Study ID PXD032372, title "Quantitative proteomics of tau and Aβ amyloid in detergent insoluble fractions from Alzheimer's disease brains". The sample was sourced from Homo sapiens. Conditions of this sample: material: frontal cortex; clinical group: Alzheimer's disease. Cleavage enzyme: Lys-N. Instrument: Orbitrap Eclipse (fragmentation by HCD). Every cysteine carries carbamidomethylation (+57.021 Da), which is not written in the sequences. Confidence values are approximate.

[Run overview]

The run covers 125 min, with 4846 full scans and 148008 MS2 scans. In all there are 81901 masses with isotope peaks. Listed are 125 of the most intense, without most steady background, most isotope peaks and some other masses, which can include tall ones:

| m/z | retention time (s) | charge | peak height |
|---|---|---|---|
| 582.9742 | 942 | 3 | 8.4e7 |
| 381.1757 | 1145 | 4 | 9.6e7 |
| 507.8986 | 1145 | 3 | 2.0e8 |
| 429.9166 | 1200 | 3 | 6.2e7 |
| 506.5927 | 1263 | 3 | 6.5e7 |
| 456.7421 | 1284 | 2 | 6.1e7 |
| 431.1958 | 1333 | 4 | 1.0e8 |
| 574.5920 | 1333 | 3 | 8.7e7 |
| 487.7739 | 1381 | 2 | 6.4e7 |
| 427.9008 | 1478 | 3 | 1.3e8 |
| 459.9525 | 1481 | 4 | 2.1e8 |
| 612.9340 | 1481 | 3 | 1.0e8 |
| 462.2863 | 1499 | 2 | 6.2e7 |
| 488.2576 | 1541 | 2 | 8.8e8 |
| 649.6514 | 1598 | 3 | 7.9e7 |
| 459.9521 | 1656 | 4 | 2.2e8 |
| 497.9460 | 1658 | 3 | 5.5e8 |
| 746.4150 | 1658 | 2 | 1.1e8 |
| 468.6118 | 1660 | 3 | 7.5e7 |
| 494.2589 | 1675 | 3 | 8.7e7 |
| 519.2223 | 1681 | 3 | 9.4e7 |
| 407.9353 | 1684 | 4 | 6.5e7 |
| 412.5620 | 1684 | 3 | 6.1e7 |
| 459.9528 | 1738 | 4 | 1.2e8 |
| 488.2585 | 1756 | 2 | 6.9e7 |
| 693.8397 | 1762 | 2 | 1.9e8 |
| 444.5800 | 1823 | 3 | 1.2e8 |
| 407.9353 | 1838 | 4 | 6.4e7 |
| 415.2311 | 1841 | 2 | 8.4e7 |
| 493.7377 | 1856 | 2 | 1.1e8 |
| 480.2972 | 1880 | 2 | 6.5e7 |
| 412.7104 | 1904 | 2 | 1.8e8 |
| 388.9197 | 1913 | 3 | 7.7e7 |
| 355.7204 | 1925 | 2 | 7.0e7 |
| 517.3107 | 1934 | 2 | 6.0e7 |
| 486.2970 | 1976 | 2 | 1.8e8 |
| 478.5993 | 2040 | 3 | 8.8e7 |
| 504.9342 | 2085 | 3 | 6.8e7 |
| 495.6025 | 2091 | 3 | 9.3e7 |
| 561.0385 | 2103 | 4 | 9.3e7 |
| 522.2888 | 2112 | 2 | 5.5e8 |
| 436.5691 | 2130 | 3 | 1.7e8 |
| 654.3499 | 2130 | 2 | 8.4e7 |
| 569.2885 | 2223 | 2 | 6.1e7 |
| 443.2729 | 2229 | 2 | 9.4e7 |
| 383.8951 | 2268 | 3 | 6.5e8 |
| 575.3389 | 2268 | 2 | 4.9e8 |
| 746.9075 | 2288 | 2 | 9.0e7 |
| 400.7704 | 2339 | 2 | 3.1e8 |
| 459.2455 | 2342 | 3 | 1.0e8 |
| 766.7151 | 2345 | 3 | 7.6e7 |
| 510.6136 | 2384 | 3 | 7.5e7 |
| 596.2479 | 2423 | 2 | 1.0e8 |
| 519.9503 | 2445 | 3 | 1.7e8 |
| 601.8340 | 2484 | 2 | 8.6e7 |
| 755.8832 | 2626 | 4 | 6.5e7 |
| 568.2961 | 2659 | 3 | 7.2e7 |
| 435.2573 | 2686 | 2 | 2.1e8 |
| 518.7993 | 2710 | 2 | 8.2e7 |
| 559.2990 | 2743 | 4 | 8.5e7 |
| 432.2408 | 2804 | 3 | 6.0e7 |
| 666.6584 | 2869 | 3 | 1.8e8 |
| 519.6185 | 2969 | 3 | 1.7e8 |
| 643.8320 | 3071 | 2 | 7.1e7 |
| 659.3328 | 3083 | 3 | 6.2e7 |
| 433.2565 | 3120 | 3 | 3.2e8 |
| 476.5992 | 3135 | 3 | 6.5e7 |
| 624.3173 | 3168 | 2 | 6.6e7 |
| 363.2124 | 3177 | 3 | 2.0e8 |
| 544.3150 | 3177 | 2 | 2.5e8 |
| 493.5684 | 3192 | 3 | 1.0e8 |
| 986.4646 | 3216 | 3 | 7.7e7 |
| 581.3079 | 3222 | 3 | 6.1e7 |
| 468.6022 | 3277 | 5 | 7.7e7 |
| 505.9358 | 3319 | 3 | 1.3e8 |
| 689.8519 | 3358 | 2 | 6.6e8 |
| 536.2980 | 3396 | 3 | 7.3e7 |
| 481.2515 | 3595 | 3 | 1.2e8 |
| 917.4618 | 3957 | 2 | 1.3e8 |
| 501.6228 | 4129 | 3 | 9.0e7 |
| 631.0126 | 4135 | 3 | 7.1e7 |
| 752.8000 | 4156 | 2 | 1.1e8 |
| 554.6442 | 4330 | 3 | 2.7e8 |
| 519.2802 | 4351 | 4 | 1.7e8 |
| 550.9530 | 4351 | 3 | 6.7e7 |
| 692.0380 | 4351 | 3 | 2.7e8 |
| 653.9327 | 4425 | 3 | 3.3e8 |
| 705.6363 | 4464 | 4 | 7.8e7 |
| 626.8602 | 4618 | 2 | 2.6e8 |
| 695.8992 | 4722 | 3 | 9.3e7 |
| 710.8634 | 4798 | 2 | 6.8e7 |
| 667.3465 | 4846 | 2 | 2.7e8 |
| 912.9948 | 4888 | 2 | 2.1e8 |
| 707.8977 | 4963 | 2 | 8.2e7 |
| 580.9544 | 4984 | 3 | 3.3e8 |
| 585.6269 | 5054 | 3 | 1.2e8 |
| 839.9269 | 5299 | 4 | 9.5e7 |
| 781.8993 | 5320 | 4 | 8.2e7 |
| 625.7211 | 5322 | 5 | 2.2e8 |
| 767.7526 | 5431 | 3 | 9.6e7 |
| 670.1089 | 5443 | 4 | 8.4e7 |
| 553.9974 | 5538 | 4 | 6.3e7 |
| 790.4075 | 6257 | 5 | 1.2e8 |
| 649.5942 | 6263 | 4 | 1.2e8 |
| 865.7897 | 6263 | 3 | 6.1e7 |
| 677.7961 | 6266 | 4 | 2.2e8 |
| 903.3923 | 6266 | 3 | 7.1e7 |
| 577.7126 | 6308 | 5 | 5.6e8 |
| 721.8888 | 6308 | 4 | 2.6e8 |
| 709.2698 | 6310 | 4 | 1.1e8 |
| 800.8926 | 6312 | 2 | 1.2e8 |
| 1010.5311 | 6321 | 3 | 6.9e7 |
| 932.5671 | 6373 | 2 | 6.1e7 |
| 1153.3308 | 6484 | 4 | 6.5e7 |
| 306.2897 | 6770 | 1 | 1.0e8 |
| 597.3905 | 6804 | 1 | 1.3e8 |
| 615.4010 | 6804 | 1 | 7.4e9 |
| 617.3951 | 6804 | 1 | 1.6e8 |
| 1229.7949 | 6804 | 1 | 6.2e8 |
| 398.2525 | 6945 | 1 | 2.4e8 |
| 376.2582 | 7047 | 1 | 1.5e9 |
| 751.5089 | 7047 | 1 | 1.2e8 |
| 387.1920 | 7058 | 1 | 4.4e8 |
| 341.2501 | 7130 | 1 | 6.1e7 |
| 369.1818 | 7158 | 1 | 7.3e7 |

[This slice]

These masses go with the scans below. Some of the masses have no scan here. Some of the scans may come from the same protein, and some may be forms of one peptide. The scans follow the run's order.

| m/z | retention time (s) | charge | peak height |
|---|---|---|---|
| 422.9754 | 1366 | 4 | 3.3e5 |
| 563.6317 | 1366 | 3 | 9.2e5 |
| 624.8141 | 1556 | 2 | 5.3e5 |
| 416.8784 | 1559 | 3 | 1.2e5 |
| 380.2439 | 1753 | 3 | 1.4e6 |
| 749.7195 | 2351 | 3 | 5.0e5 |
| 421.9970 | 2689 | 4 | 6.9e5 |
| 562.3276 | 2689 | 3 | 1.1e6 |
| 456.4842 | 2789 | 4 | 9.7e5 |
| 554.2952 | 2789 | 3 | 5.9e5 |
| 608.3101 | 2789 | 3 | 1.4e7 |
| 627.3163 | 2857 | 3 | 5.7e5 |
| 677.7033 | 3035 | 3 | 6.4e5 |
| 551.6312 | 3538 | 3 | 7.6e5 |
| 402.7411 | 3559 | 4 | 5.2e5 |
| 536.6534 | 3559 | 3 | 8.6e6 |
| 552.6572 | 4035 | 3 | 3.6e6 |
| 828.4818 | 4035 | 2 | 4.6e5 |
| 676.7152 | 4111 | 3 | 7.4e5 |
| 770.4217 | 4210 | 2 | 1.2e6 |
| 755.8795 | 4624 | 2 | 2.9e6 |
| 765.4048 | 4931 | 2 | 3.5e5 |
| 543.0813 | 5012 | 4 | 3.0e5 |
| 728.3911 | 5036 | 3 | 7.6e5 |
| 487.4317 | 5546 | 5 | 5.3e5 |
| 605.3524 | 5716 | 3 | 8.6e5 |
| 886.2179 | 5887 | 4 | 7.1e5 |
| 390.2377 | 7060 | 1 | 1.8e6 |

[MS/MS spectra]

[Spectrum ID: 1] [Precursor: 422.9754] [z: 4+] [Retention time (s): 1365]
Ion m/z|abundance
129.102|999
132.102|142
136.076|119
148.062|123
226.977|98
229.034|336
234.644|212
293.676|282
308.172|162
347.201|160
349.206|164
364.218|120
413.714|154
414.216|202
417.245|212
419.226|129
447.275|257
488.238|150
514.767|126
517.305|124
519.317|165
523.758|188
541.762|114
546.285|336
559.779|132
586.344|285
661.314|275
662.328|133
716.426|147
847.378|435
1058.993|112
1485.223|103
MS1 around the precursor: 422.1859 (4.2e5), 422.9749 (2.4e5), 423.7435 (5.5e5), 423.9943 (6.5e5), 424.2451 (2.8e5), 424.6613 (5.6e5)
Best candidate: KKLDSAAKDADERIE
Confidence in the match: 99%
Protein: Dynactin subunit 1 (DCTN1, Q14203)
Ion assignments:
m/z 129.102: b2++
m/z 847.378: y7
m/z 546.285: y4
m/z 661.314: y5
m/z 234.644: b4-NH3++
m/z 417.245: y3
m/z 523.758: y9++
m/z 488.238: y8++
m/z 148.062: y1

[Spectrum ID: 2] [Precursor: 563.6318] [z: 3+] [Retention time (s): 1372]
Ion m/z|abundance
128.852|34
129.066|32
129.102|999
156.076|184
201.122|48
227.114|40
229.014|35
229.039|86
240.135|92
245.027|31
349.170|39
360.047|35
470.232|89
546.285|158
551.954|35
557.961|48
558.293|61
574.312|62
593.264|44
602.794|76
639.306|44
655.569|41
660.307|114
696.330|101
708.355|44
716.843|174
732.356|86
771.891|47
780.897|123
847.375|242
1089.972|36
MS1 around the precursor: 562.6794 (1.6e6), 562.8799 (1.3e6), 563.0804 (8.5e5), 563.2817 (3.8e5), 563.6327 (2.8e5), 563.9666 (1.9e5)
Same neutral mass as scan 1, in a different charge state and at about the same time. Shared peaks include scan 1's b2++, y4 and y7.
Best candidate: KKLDSAAKDADERIE
Confidence in the match: 99%
Protein: Dynactin subunit 1 (DCTN1, Q14203)
Ion assignments:
m/z 129.102: b2++
m/z 847.375: y7
m/z 716.843: y13++
m/z 546.285: y4
m/z 780.897: y14++
m/z 660.307: y12++
m/z 732.356: y6
m/z 602.794: y11++
m/z 558.293: prec-NH3+++ iso1
m/z 557.961: prec-NH3+++
m/z 771.891: y14-H2O++

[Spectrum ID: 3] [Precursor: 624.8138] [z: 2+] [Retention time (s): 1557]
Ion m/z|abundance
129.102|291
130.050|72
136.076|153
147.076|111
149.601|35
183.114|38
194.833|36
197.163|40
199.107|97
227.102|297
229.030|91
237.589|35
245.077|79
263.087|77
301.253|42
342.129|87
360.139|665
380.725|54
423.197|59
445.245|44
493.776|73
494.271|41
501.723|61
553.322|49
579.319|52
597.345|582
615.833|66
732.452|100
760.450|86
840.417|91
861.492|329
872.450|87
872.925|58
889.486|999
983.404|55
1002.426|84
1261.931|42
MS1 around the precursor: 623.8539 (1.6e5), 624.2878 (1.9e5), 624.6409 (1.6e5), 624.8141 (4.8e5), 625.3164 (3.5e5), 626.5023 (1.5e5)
Best candidate: KRLAQYEPED
Confidence in the match: 90%
Protein: Leucine zipper transcription factor-like protein 1 (LZTFL1, Q9NQ48)
Ion assignments:
m/z 889.486: b7
m/z 360.139: y3
m/z 861.492: a7
m/z 227.102: internal-EP
m/z 136.076: imm. Y
m/z 732.452: a6
m/z 199.107: internal-EP-CO
m/z 342.129: y3-H2O
m/z 872.450: b7-NH3
m/z 760.450: b6
m/z 245.077: y2-H2O
m/z 263.087: y2
m/z 493.776: b8++
m/z 380.725: b6++
m/z 445.245: b7++

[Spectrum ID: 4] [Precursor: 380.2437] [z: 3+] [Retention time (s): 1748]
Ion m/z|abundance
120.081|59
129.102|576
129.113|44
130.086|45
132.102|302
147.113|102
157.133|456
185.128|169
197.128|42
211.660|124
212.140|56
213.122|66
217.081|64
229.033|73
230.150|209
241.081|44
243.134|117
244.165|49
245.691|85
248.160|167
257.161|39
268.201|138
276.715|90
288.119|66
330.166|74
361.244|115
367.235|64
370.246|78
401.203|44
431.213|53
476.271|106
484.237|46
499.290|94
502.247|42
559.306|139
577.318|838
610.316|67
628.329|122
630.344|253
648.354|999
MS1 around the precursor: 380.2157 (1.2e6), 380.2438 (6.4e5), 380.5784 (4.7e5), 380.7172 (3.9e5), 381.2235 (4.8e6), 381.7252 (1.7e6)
Best candidate: KKPILDVTKP
Confidence in the match: 90%
Protein: Leucine zipper transcription factor-like protein 1 (LZTFL1, Q9NQ48)
Ion assignments:
m/z 129.102: b2++
m/z 559.306: y5
m/z 244.165: y2

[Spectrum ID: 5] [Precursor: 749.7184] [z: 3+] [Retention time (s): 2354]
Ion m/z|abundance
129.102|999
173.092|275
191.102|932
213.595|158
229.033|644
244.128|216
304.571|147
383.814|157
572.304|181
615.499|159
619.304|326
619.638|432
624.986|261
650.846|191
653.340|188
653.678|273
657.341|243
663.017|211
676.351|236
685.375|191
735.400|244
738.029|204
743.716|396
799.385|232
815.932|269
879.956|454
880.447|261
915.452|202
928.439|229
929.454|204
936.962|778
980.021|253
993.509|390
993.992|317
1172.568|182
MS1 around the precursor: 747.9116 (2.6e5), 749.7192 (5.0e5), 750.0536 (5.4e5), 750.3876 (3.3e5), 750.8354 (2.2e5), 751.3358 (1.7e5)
Best candidate: KTLNDKTENQKSLEENLATA
Confidence in the match: 90%
Protein: Leucine zipper transcription factor-like protein 1 (LZTFL1, Q9NQ48)
Ion assignments:
m/z 191.102: y2
m/z 936.962: b16++
m/z 879.956: b15++
m/z 743.716: prec-H2O+++
m/z 993.509: b17++
m/z 173.092: y2-H2O
m/z 244.128: y3-H2O
m/z 929.454: y9-H2O
m/z 650.846: b11++
m/z 572.304: b5

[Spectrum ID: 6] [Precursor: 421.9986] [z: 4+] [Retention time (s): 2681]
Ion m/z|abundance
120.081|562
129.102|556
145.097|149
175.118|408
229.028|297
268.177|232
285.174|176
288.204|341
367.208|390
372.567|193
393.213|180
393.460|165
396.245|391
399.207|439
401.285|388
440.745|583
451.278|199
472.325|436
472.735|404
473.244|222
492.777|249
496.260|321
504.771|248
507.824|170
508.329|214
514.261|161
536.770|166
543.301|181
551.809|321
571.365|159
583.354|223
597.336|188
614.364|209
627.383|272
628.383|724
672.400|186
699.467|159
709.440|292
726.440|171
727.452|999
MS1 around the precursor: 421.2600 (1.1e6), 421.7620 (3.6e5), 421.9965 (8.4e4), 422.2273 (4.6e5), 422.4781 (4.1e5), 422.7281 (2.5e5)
Best candidate: KVQTRLEETQALLR
Confidence in the match: 90%
Protein: Dynactin subunit 1 (DCTN1, Q14203)
Ion assignments:
m/z 472.325: y4
m/z 175.118: y1
m/z 401.285: y3
m/z 288.204: y2
m/z 709.440: b6-NH3
m/z 492.777: b8++
m/z 583.354: y5-NH3
m/z 543.301: b9++

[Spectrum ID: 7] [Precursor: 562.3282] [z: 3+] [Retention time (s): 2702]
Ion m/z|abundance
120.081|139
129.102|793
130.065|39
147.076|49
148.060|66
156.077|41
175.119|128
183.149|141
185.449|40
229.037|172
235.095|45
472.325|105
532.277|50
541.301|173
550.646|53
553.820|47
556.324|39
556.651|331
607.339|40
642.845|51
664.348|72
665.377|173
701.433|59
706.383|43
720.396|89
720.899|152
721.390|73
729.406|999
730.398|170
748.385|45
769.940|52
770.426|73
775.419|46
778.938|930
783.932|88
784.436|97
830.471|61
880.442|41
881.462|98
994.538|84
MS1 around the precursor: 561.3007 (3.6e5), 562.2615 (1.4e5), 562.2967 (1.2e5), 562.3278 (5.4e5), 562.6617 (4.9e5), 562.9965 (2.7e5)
Best candidate: KVQTRLEETQALLR
Confidence in the match: 99%
Protein: Dynactin subunit 1 (DCTN1, Q14203)
Ion assignments:
m/z 729.406: y12++
m/z 778.938: y13++
m/z 556.651: prec-NH3+++
m/z 665.377: y11++
m/z 720.899: y12-NH3++
m/z 175.119: y1
m/z 472.325: y4
m/z 720.396: y12-H2O++
m/z 770.426: y13-NH3++
m/z 830.471: y7
m/z 701.433: y6
m/z 769.940: y13-H2O++
m/z 642.845: b11++
m/z 556.324: prec-H2O+++

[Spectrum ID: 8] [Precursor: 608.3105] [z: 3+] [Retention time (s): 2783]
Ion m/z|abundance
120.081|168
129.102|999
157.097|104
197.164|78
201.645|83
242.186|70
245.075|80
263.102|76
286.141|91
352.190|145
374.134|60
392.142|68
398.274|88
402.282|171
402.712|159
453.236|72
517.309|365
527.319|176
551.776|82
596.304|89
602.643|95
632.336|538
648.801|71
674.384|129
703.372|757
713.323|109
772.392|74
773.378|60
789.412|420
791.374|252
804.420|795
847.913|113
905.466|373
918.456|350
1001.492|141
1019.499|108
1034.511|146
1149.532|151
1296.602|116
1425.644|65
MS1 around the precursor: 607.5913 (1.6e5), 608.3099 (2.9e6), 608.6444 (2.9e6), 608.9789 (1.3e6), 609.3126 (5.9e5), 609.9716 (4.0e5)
Best candidate: KLGVEFDETTADDRKV
Confidence in the match: 99%
Protein: Fatty acid-binding protein, heart (FABP3, P05413)
Ion assignments:
m/z 129.102: internal-GV-CO
m/z 804.420: y7
m/z 703.372: y6
m/z 632.336: y5
m/z 789.412: b7
m/z 905.466: y8
m/z 517.309: y4
m/z 918.456: b8
m/z 791.374: y14++
m/z 527.319: b5
m/z 402.282: y3
m/z 120.081: imm. F
m/z 402.712: y7++
m/z 1149.532: y10
m/z 1034.511: y9
m/z 352.190: y6++
m/z 1001.492: b9-H2O
m/z 674.384: b6
m/z 1296.602: y11
m/z 847.913: y15++
m/z 713.323: y12++
m/z 1019.499: b9
m/z 157.097: internal-GV
m/z 286.141: internal-GVE
m/z 596.304: b11++
m/z 398.274: b4
m/z 201.645: y3++
m/z 551.776: b10-H2O++
m/z 245.075: internal-DE
m/z 263.102: internal-FD
m/z 772.392: b7-NH3
m/z 453.236: y8++
m/z 648.801: y11++
m/z 242.186: b2
m/z 392.142: internal-EFD
m/z 1425.644: y12
m/z 374.134: internal-EFD-H2O

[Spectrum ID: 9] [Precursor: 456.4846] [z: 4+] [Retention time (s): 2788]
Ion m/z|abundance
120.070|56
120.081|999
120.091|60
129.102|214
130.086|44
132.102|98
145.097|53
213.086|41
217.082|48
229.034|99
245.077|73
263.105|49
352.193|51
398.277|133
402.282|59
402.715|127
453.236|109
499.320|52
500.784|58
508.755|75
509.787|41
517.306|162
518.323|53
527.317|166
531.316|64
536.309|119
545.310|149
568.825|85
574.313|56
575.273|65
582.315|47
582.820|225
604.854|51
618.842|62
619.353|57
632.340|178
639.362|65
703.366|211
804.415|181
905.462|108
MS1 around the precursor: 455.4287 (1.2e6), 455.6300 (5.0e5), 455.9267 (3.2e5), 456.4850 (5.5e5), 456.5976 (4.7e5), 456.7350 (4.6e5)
The same neutral mass as scan 8, in a different charge state and at about the same time. Shared peaks include that scan's y4, y5, y6, y6++, y7, y7++, y8 and y8++.
Best candidate: KLGVEFDETTADDRKV
Confidence in the match: 99%
Protein: Fatty acid-binding protein, heart (FABP3, P05413)
Ion assignments:
m/z 120.081: imm. F
m/z 703.366: y6
m/z 804.415: y7
m/z 632.340: y5
m/z 527.317: b5
m/z 517.306: y4
m/z 398.277: b4
m/z 402.715: y7++
m/z 453.236: y8++
m/z 905.462: y8
m/z 508.755: y9-H2O++
m/z 245.077: internal-DE
m/z 575.273: y10++
m/z 402.282: y3
m/z 499.320: a5
m/z 352.193: y6++
m/z 217.082: internal-DE-CO

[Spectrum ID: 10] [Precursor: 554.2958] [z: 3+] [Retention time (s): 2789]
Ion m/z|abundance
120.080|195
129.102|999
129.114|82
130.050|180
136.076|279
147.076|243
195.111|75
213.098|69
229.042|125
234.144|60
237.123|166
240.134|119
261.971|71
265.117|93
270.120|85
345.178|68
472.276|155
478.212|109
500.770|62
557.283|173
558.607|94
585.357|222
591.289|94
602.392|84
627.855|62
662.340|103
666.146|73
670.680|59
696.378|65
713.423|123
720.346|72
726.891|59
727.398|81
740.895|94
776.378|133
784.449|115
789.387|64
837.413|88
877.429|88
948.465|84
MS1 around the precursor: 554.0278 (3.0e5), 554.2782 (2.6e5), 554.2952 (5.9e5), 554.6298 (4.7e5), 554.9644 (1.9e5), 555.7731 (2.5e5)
Best candidate: KTIEIQATNALDEKS
Confidence in the match: 99%
Protein: Leucine zipper transcription factor-like protein 1 (LZTFL1, Q9NQ48)
Ion assignments:
m/z 585.357: b5
m/z 472.276: b4
m/z 776.378: y7
m/z 713.423: b6
m/z 784.449: b7
m/z 478.212: y4
m/z 662.340: y6
m/z 591.289: y5
m/z 877.429: y8
m/z 948.465: y9
m/z 345.178: y3-H2O
m/z 234.144: y2

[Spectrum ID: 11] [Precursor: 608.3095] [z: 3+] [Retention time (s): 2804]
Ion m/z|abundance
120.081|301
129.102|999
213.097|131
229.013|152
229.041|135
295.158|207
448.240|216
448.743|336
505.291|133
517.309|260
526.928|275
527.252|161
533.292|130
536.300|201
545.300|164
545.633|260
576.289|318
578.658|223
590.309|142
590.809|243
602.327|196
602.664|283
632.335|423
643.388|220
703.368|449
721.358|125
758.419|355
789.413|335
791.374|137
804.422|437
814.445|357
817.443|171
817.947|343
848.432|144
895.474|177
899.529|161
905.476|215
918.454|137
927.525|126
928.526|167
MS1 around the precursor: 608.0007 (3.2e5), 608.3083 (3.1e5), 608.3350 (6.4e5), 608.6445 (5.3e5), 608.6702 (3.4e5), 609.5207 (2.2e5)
The same neutral mass as scan 9, at another charge and at about the same time. Shared peaks include that scan's y4, y5, y6, y7 and y8.
Best candidate: KLGVEFDETTADDRKV
Confidence in the match: 90%
Protein: Fatty acid-binding protein, heart (FABP3, P05413)
Ion assignments:
m/z 703.368: y6
m/z 804.422: y7
m/z 632.335: y5
m/z 789.413: b7
m/z 120.081: imm. F
m/z 517.309: y4
m/z 905.476: y8
m/z 791.374: y14++
m/z 918.454: b8

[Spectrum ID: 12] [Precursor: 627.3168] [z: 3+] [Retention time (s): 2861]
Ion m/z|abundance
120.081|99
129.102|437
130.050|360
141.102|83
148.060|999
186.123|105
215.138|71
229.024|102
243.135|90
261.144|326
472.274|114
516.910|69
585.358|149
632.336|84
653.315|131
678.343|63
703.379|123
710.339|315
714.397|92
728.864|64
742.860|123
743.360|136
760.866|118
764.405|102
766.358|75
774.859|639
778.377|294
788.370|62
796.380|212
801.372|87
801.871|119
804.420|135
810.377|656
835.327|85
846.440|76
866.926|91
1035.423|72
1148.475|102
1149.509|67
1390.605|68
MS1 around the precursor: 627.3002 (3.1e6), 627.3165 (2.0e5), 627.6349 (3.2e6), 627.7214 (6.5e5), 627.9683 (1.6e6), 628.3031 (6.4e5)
Best candidate: unidentified

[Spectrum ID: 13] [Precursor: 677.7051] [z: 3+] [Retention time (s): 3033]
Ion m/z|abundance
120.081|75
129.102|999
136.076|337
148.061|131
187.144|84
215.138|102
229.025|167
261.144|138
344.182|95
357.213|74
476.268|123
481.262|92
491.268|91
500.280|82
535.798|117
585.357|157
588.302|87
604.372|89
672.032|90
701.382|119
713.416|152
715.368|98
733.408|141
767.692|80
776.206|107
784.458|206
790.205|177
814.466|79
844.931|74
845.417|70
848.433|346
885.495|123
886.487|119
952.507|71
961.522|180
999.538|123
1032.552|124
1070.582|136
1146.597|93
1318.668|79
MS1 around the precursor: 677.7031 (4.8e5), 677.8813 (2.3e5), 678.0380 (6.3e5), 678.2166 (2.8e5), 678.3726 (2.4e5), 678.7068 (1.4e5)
Compared with scan 10, this peptide measures about 370.23 Da heavier. The peaks in common include scan 10's b5, b6 and b7. Moved by the same mass: that scan's y2 to 604.372 (y5 here), y4 to 848.433 (y7 here), y5 to 961.522 (y8 here), y6 to 1032.552 (y9 here), y7 to 1146.597 (y10 here).
Best candidate: KTIEIQATNALDEKSKLE
Confidence in the match: 99%
Protein: Leucine zipper transcription factor-like protein 1 (LZTFL1, Q9NQ48)
Ion assignments:
m/z 848.433: y7
m/z 784.458: b7
m/z 961.522: y8
m/z 585.357: b5
m/z 713.416: b6
m/z 733.408: y6
m/z 261.144: y2
m/z 1070.582: b10
m/z 148.061: y1
m/z 1032.552: y9
m/z 999.538: b9
m/z 476.268: y4
m/z 885.495: b8
m/z 535.798: b10++
m/z 215.138: internal-TI
m/z 715.368: y13-NH3++
m/z 344.182: internal-TIE
m/z 1146.597: y10
m/z 481.262: y8++
m/z 491.268: b9-H2O++
m/z 672.032: prec-NH3+++
m/z 604.372: y5
m/z 187.144: internal-TI-CO
m/z 500.280: b9++
m/z 1318.668: y12
m/z 844.931: y15++
m/z 357.213: b6++

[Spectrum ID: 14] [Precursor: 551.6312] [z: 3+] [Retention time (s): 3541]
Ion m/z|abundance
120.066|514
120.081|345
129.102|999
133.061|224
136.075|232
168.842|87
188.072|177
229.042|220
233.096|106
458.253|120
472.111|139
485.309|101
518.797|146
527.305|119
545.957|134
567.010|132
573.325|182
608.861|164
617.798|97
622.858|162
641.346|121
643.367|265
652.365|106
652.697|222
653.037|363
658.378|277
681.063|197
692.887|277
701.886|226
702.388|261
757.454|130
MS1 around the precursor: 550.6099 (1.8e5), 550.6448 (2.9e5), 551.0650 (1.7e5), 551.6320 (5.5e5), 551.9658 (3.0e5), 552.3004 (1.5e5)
Best candidate: KSLGVGFATRQVASMT
Confidence in the match: 90%
Protein: Fatty acid-binding protein, heart (FABP3, P05413)
Ion assignments:
m/z 120.066: y1
m/z 120.081: imm. F
m/z 658.378: b13++
m/z 692.887: b14-H2O++
m/z 573.325: b11++
m/z 622.858: b12++
m/z 545.957: prec-NH3+++
m/z 233.096: y2-H2O
m/z 485.309: b5

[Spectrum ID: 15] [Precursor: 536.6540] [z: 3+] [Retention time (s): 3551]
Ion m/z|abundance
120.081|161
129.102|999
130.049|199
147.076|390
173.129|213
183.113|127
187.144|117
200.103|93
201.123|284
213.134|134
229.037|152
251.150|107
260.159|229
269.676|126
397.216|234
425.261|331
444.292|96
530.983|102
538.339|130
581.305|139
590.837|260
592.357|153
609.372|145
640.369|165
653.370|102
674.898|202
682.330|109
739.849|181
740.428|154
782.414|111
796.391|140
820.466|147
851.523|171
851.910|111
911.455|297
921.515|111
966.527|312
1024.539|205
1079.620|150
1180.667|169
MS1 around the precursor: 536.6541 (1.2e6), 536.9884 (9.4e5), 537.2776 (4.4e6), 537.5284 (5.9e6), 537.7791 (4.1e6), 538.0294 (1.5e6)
Best candidate: KSIVTLDGGKLVHLQ
Confidence in the match: 99%
Protein: Fatty acid-binding protein, heart (FABP3, P05413)
Ion assignments:
m/z 147.076: y1
m/z 966.527: y9
m/z 590.837: y11++
m/z 397.216: y3
m/z 260.159: y2
m/z 674.898: b13++
m/z 130.049: y1-NH3
m/z 1180.667: y11
m/z 640.369: y12++
m/z 740.428: y14++
m/z 1079.620: y10
m/z 609.372: y5
m/z 530.983: prec-NH3+++
Another precursor seems to contribute: KAQVQLDSDHLEEDIHRL [z=4] - y3 425.261, y5 653.370, y6 782.414, y7 911.455, y8 1024.539

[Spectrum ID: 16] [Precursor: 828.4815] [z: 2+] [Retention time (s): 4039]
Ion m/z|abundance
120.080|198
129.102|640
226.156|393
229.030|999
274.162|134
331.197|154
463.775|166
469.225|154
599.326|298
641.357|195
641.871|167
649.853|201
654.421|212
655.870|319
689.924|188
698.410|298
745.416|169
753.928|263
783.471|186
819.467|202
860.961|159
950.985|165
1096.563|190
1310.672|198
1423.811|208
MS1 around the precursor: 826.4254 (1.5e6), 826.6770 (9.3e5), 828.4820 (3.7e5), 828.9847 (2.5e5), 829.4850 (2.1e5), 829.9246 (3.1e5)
Best candidate: KPTTIIEKNGDILTL
Confidence in the match: 99%
Protein: Fatty acid-binding protein, heart (FABP3, P05413)
Ion assignments:
m/z 226.156: b2
m/z 655.870: b12++
m/z 599.326: b11++
m/z 753.928: b14-H2O++
m/z 654.421: b6
m/z 1423.811: b13
m/z 819.467: prec-H2O++
m/z 783.471: b7
m/z 745.416: y7

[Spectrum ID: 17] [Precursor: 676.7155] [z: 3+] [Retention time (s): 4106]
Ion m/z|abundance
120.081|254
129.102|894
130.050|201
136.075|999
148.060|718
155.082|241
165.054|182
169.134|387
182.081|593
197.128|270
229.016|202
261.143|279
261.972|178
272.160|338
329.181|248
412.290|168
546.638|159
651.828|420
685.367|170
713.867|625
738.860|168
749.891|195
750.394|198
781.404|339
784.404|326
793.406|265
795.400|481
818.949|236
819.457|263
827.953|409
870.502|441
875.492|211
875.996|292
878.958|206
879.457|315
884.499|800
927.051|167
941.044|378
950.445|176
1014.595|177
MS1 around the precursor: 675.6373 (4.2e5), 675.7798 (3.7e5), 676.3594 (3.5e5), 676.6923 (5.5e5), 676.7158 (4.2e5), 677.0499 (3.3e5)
Best candidate: KIKGEELSEANVRLSLLE
Confidence in the match: 60%
Protein: Dynactin subunit 1 (DCTN1, Q14203), if the peptide is right
Ion assignments:
m/z 884.499: b16++
m/z 148.060: y1
m/z 827.953: b15++
m/z 941.044: b17++
m/z 875.996: b16-NH3++
m/z 261.143: y2
m/z 819.457: b15-NH3++
m/z 818.949: b15-H2O++
m/z 875.492: b16-H2O++
m/z 130.050: y1-H2O
m/z 1014.595: y9

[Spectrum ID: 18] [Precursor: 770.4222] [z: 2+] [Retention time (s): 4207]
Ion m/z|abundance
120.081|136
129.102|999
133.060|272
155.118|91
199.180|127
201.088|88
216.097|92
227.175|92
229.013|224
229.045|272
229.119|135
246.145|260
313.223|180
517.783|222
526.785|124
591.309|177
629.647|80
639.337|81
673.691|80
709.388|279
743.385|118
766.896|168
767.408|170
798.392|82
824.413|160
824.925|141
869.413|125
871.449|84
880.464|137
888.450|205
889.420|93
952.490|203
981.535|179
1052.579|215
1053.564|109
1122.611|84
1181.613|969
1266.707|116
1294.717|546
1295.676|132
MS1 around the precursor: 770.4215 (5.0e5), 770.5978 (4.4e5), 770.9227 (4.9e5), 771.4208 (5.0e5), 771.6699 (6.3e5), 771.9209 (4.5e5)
Best candidate: KLAPLNEGGTAELLN
Confidence in the match: 90%
Protein: Leucine zipper transcription factor-like protein 1 (LZTFL1, Q9NQ48)
Ion assignments:
m/z 1181.613: b12
m/z 133.060: y1
m/z 246.145: y2
m/z 517.783: b11-H2O++
m/z 1052.579: b11
m/z 313.223: b3
m/z 981.535: b10
m/z 591.309: b12++
m/z 229.119: y2-NH3
m/z 199.180: internal-LL-CO
m/z 526.785: b11++
m/z 216.097: internal-GGT
m/z 227.175: internal-LL
m/z 201.088: internal-AE
m/z 639.337: b13-NH3++

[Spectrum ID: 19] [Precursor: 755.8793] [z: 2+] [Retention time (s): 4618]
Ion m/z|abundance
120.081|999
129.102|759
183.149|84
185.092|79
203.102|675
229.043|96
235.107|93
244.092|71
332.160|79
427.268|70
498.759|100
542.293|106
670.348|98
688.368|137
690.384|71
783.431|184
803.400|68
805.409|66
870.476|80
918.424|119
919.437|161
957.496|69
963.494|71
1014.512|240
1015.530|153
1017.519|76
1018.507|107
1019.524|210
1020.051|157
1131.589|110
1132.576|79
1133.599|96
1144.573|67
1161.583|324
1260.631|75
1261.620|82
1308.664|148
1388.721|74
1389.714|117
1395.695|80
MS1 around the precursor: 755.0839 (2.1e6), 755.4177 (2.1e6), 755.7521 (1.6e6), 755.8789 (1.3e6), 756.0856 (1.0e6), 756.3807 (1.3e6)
Best candidate: KQAVDQISSGFFSP
Confidence in the match: 99%
Protein: Glycogen phosphorylase, brain form (PYGB, P11216)
Ion assignments:
m/z 120.081: imm. F
m/z 203.102: y2
m/z 1161.583: b11
m/z 1014.512: b10
m/z 783.431: b7
m/z 1308.664: b12
m/z 542.293: b5
m/z 498.759: b10-H2O++
m/z 670.348: b6
m/z 1133.599: a11
m/z 235.107: internal-FS
m/z 1395.695: b13
m/z 870.476: b8
m/z 332.160: y3-H2O
m/z 185.092: y2-H2O
m/z 244.092: internal-DQ
m/z 427.268: b4
m/z 957.496: b9
m/z 1144.573: b11-NH3

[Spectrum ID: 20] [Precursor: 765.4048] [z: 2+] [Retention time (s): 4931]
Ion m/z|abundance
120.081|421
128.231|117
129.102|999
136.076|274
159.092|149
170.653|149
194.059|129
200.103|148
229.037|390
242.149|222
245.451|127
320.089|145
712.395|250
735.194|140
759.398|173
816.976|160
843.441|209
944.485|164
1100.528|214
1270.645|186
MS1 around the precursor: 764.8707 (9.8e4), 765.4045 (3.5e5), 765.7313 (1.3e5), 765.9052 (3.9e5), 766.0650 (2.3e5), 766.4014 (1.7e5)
Best candidate: KSPSAQLMEQVAQL
Confidence in the match: 90%
Protein: Dynactin subunit 1 (DCTN1, Q14203)
Ion assignments:
m/z 712.395: b7
m/z 242.149: y2-H2O
m/z 1100.528: b10
m/z 843.441: b8
m/z 1270.645: b12

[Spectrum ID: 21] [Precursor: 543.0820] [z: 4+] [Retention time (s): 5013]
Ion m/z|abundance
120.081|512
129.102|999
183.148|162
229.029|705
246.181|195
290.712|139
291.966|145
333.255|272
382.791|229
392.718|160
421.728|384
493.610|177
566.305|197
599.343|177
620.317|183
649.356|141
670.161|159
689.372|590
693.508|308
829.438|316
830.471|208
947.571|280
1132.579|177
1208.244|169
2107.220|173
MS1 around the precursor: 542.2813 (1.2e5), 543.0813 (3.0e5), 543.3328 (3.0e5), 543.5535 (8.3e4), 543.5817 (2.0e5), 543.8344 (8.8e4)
Best candidate: KKLLPLVSDEVFIRDVAKV
Confidence in the match: 90%
Protein: Glycogen phosphorylase, brain form (PYGB, P11216)
Ion assignments:
m/z 129.102: b2++
m/z 689.372: y12++
m/z 120.081: imm. F
m/z 693.508: b6
m/z 947.571: y8
m/z 246.181: y2
m/z 290.712: b5++

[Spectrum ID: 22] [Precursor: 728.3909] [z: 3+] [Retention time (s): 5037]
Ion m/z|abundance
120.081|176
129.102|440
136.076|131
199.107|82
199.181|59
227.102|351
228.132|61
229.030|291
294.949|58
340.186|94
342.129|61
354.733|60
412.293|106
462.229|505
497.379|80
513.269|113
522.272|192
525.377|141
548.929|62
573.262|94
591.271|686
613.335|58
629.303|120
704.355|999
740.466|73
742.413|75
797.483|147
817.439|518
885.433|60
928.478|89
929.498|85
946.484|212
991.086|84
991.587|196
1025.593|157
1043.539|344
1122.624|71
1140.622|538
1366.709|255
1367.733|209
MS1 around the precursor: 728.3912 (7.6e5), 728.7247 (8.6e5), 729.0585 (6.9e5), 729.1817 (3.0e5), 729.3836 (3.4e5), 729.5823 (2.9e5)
Best candidate: KIGIIGGTGLDDPEILEGRTE
Confidence in the match: 99%
Protein: S-methyl-5'-thioadenosine phosphorylase (MTAP, Q13126)
Ion assignments:
m/z 704.355: y6
m/z 591.271: y5
m/z 1140.622: b12
m/z 817.439: y7
m/z 462.229: y4
m/z 227.102: internal-PE
m/z 1043.539: y9
m/z 1366.709: b14
m/z 946.484: y8
m/z 522.272: y9++
m/z 1025.593: b11
m/z 797.483: b9
m/z 525.377: b5
m/z 513.269: y9-H2O++
m/z 412.293: b4
m/z 340.186: internal-PEI
m/z 573.262: y5-H2O
m/z 928.478: y8-H2O
m/z 199.107: internal-PE-CO
m/z 497.379: a5
m/z 740.466: b8
m/z 1122.624: b12-H2O
m/z 228.132: internal-IGG
m/z 342.129: internal-DPE

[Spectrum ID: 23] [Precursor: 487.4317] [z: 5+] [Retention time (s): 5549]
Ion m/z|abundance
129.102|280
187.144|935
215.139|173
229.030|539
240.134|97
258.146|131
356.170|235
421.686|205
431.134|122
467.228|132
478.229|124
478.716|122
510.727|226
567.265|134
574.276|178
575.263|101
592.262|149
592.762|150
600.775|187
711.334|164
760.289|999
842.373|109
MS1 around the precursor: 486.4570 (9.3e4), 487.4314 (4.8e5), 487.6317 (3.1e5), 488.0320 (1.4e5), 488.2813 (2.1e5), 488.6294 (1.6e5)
Best candidate: KEPDCFKDIVNMLMHHDRF isolated at M+1
Confidence in the match: 90%
Protein: Glycogen phosphorylase, brain form (PYGB, P11216)
Ion assignments:
m/z 760.289: b6-NH3
m/z 356.170: y5++
m/z 510.727: b8++
m/z 421.686: y6++
m/z 600.775: y9++
m/z 574.276: y4
m/z 711.334: y5
m/z 592.762: y9-NH3++ iso1
m/z 592.262: y9-NH3++
m/z 567.265: b9++
m/z 258.146: b2
m/z 478.229: y7++
m/z 842.373: y6
m/z 240.134: b2-H2O

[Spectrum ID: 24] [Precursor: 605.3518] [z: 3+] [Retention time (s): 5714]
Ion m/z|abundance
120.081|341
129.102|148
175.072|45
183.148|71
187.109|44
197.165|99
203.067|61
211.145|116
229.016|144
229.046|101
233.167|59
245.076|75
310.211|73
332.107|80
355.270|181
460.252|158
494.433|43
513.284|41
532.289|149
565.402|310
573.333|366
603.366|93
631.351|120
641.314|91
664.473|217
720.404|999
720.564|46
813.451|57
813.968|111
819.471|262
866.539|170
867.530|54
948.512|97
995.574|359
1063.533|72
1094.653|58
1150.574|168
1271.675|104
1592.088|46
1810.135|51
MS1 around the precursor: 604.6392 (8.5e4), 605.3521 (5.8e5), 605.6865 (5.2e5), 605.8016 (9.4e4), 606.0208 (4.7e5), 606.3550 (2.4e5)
Best candidate: KLLPLVSDEVFIRDVA
Confidence in the match: 99%
Protein: Glycogen phosphorylase, brain form (PYGB, P11216)
Ion assignments:
m/z 720.404: y6
m/z 573.333: y5
m/z 995.574: b9
m/z 120.081: imm. F
m/z 565.402: b5
m/z 819.471: y7
m/z 664.473: b6
m/z 355.270: b3
m/z 866.539: b8
m/z 1150.574: y10
m/z 460.252: y4
m/z 532.289: internal-FIRD
m/z 211.145: internal-LP
m/z 948.512: y8
m/z 641.314: internal-PLVSDE
m/z 332.107: internal-SDE
m/z 245.076: internal-DE
m/z 310.211: internal-PLV
m/z 1063.533: y9
m/z 183.148: internal-LP-CO
m/z 203.067: internal-SD
m/z 1094.653: b10
m/z 813.451: b14++
m/z 175.072: internal-SD-CO
m/z 187.109: internal-VS

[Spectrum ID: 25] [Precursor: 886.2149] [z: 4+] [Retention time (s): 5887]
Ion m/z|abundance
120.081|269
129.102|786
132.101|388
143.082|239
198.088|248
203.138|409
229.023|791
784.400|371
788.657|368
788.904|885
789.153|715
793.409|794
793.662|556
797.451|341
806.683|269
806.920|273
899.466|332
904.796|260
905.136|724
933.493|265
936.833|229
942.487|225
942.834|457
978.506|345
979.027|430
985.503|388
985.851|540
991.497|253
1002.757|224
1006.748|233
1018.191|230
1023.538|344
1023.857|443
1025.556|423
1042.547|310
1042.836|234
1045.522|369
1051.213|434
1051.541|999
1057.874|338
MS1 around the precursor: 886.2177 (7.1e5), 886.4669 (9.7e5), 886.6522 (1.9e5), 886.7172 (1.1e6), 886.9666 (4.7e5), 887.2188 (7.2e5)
Best candidate: KALQDLQLDQGNQKDFIKAQDLSNLENTVAAL
Confidence in the match: 90%
Protein: Leucine zipper transcription factor-like protein 1 (LZTFL1, Q9NQ48)
Ion assignments:
m/z 905.136: b24+++ iso1
m/z 1025.556: b9
m/z 203.138: y2
m/z 132.101: y1
m/z 985.503: b26+++
m/z 978.506: b17++
m/z 1023.538: b27+++
m/z 797.451: b7
m/z 1042.547: b18++
m/z 120.081: imm. F
m/z 904.796: b24+++
m/z 942.487: b25+++

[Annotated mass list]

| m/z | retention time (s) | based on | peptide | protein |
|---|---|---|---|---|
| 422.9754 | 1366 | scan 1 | KKLDSAAKDADERIE | DCTN1 |
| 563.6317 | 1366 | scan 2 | KKLDSAAKDADERIE | DCTN1 |
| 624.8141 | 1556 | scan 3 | KRLAQYEPED | LZTFL1 |
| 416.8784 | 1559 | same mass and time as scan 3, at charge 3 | KRLAQYEPED | LZTFL1 |
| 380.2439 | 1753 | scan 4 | KKPILDVTKP | LZTFL1 |
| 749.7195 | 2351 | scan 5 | KTLNDKTENQKSLEENLATA | LZTFL1 |
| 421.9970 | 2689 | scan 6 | KVQTRLEETQALLR | DCTN1 |
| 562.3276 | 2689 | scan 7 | KVQTRLEETQALLR | DCTN1 |
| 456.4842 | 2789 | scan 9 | KLGVEFDETTADDRKV | FABP3 |
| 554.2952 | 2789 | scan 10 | KTIEIQATNALDEKS | LZTFL1 |
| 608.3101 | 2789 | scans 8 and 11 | KLGVEFDETTADDRKV | FABP3 |
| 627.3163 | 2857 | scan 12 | unassigned | - |
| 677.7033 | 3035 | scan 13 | KTIEIQATNALDEKSKLE | LZTFL1 |
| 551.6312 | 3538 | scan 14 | KSLGVGFATRQVASMT | FABP3 |
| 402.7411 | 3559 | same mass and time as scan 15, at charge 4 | KSIVTLDGGKLVHLQ | FABP3 |
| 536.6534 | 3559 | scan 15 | KSIVTLDGGKLVHLQ | FABP3 |
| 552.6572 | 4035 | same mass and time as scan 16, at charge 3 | KPTTIIEKNGDILTL | FABP3 |
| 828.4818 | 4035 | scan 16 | KPTTIIEKNGDILTL | FABP3 |
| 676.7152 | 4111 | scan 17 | KIKGEELSEANVRLSLLE (uncertain) | DCTN1, if the peptide is right |
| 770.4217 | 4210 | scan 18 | KLAPLNEGGTAELLN | LZTFL1 |
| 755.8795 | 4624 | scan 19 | KQAVDQISSGFFSP | PYGB |
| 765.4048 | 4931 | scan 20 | KSPSAQLMEQVAQL | DCTN1 |
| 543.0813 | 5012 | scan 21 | KKLLPLVSDEVFIRDVAKV | PYGB |
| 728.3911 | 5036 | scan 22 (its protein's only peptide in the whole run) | KIGIIGGTGLDDPEILEGRTE | MTAP (rests on one peptide) |
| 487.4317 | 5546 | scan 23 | KEPDCFKDIVNMLMHHDRF isolated at M+1 | PYGB |
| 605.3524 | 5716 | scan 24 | KLLPLVSDEVFIRDVA | PYGB |
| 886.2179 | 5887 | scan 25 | KALQDLQLDQGNQKDFIKAQDLSNLENTVAAL | LZTFL1 |
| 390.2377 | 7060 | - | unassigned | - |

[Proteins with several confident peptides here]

- Scans 1, 2, 6, 7 and 20: 3 peptides of Dynactin subunit 1 (DCTN1, Q14203). These scans cover residues 978-1006 and 1179-1192 of its 1278 residues. Scan 17 may belong here too.
- Scans 3, 4, 5, 10, 13, 18 and 25: 7 peptides of Leucine zipper transcription factor-like protein 1 (LZTFL1, Q9NQ48). These scans cover residues 127-151, 169-218, 224-243 and 290-299 of its 299 residues.
- Scans 8, 9, 11, 14, 15 and 16: 4 peptides of Fatty acid-binding protein, heart (FABP3, P05413). These scans cover residues 22-52 and 66-96 of its 133 residues.
- Scans 19, 21, 23 and 24: 4 peptides of Glycogen phosphorylase, brain form (PYGB, P11216). These scans cover residues 520-538 and 740-772 of its 843 residues.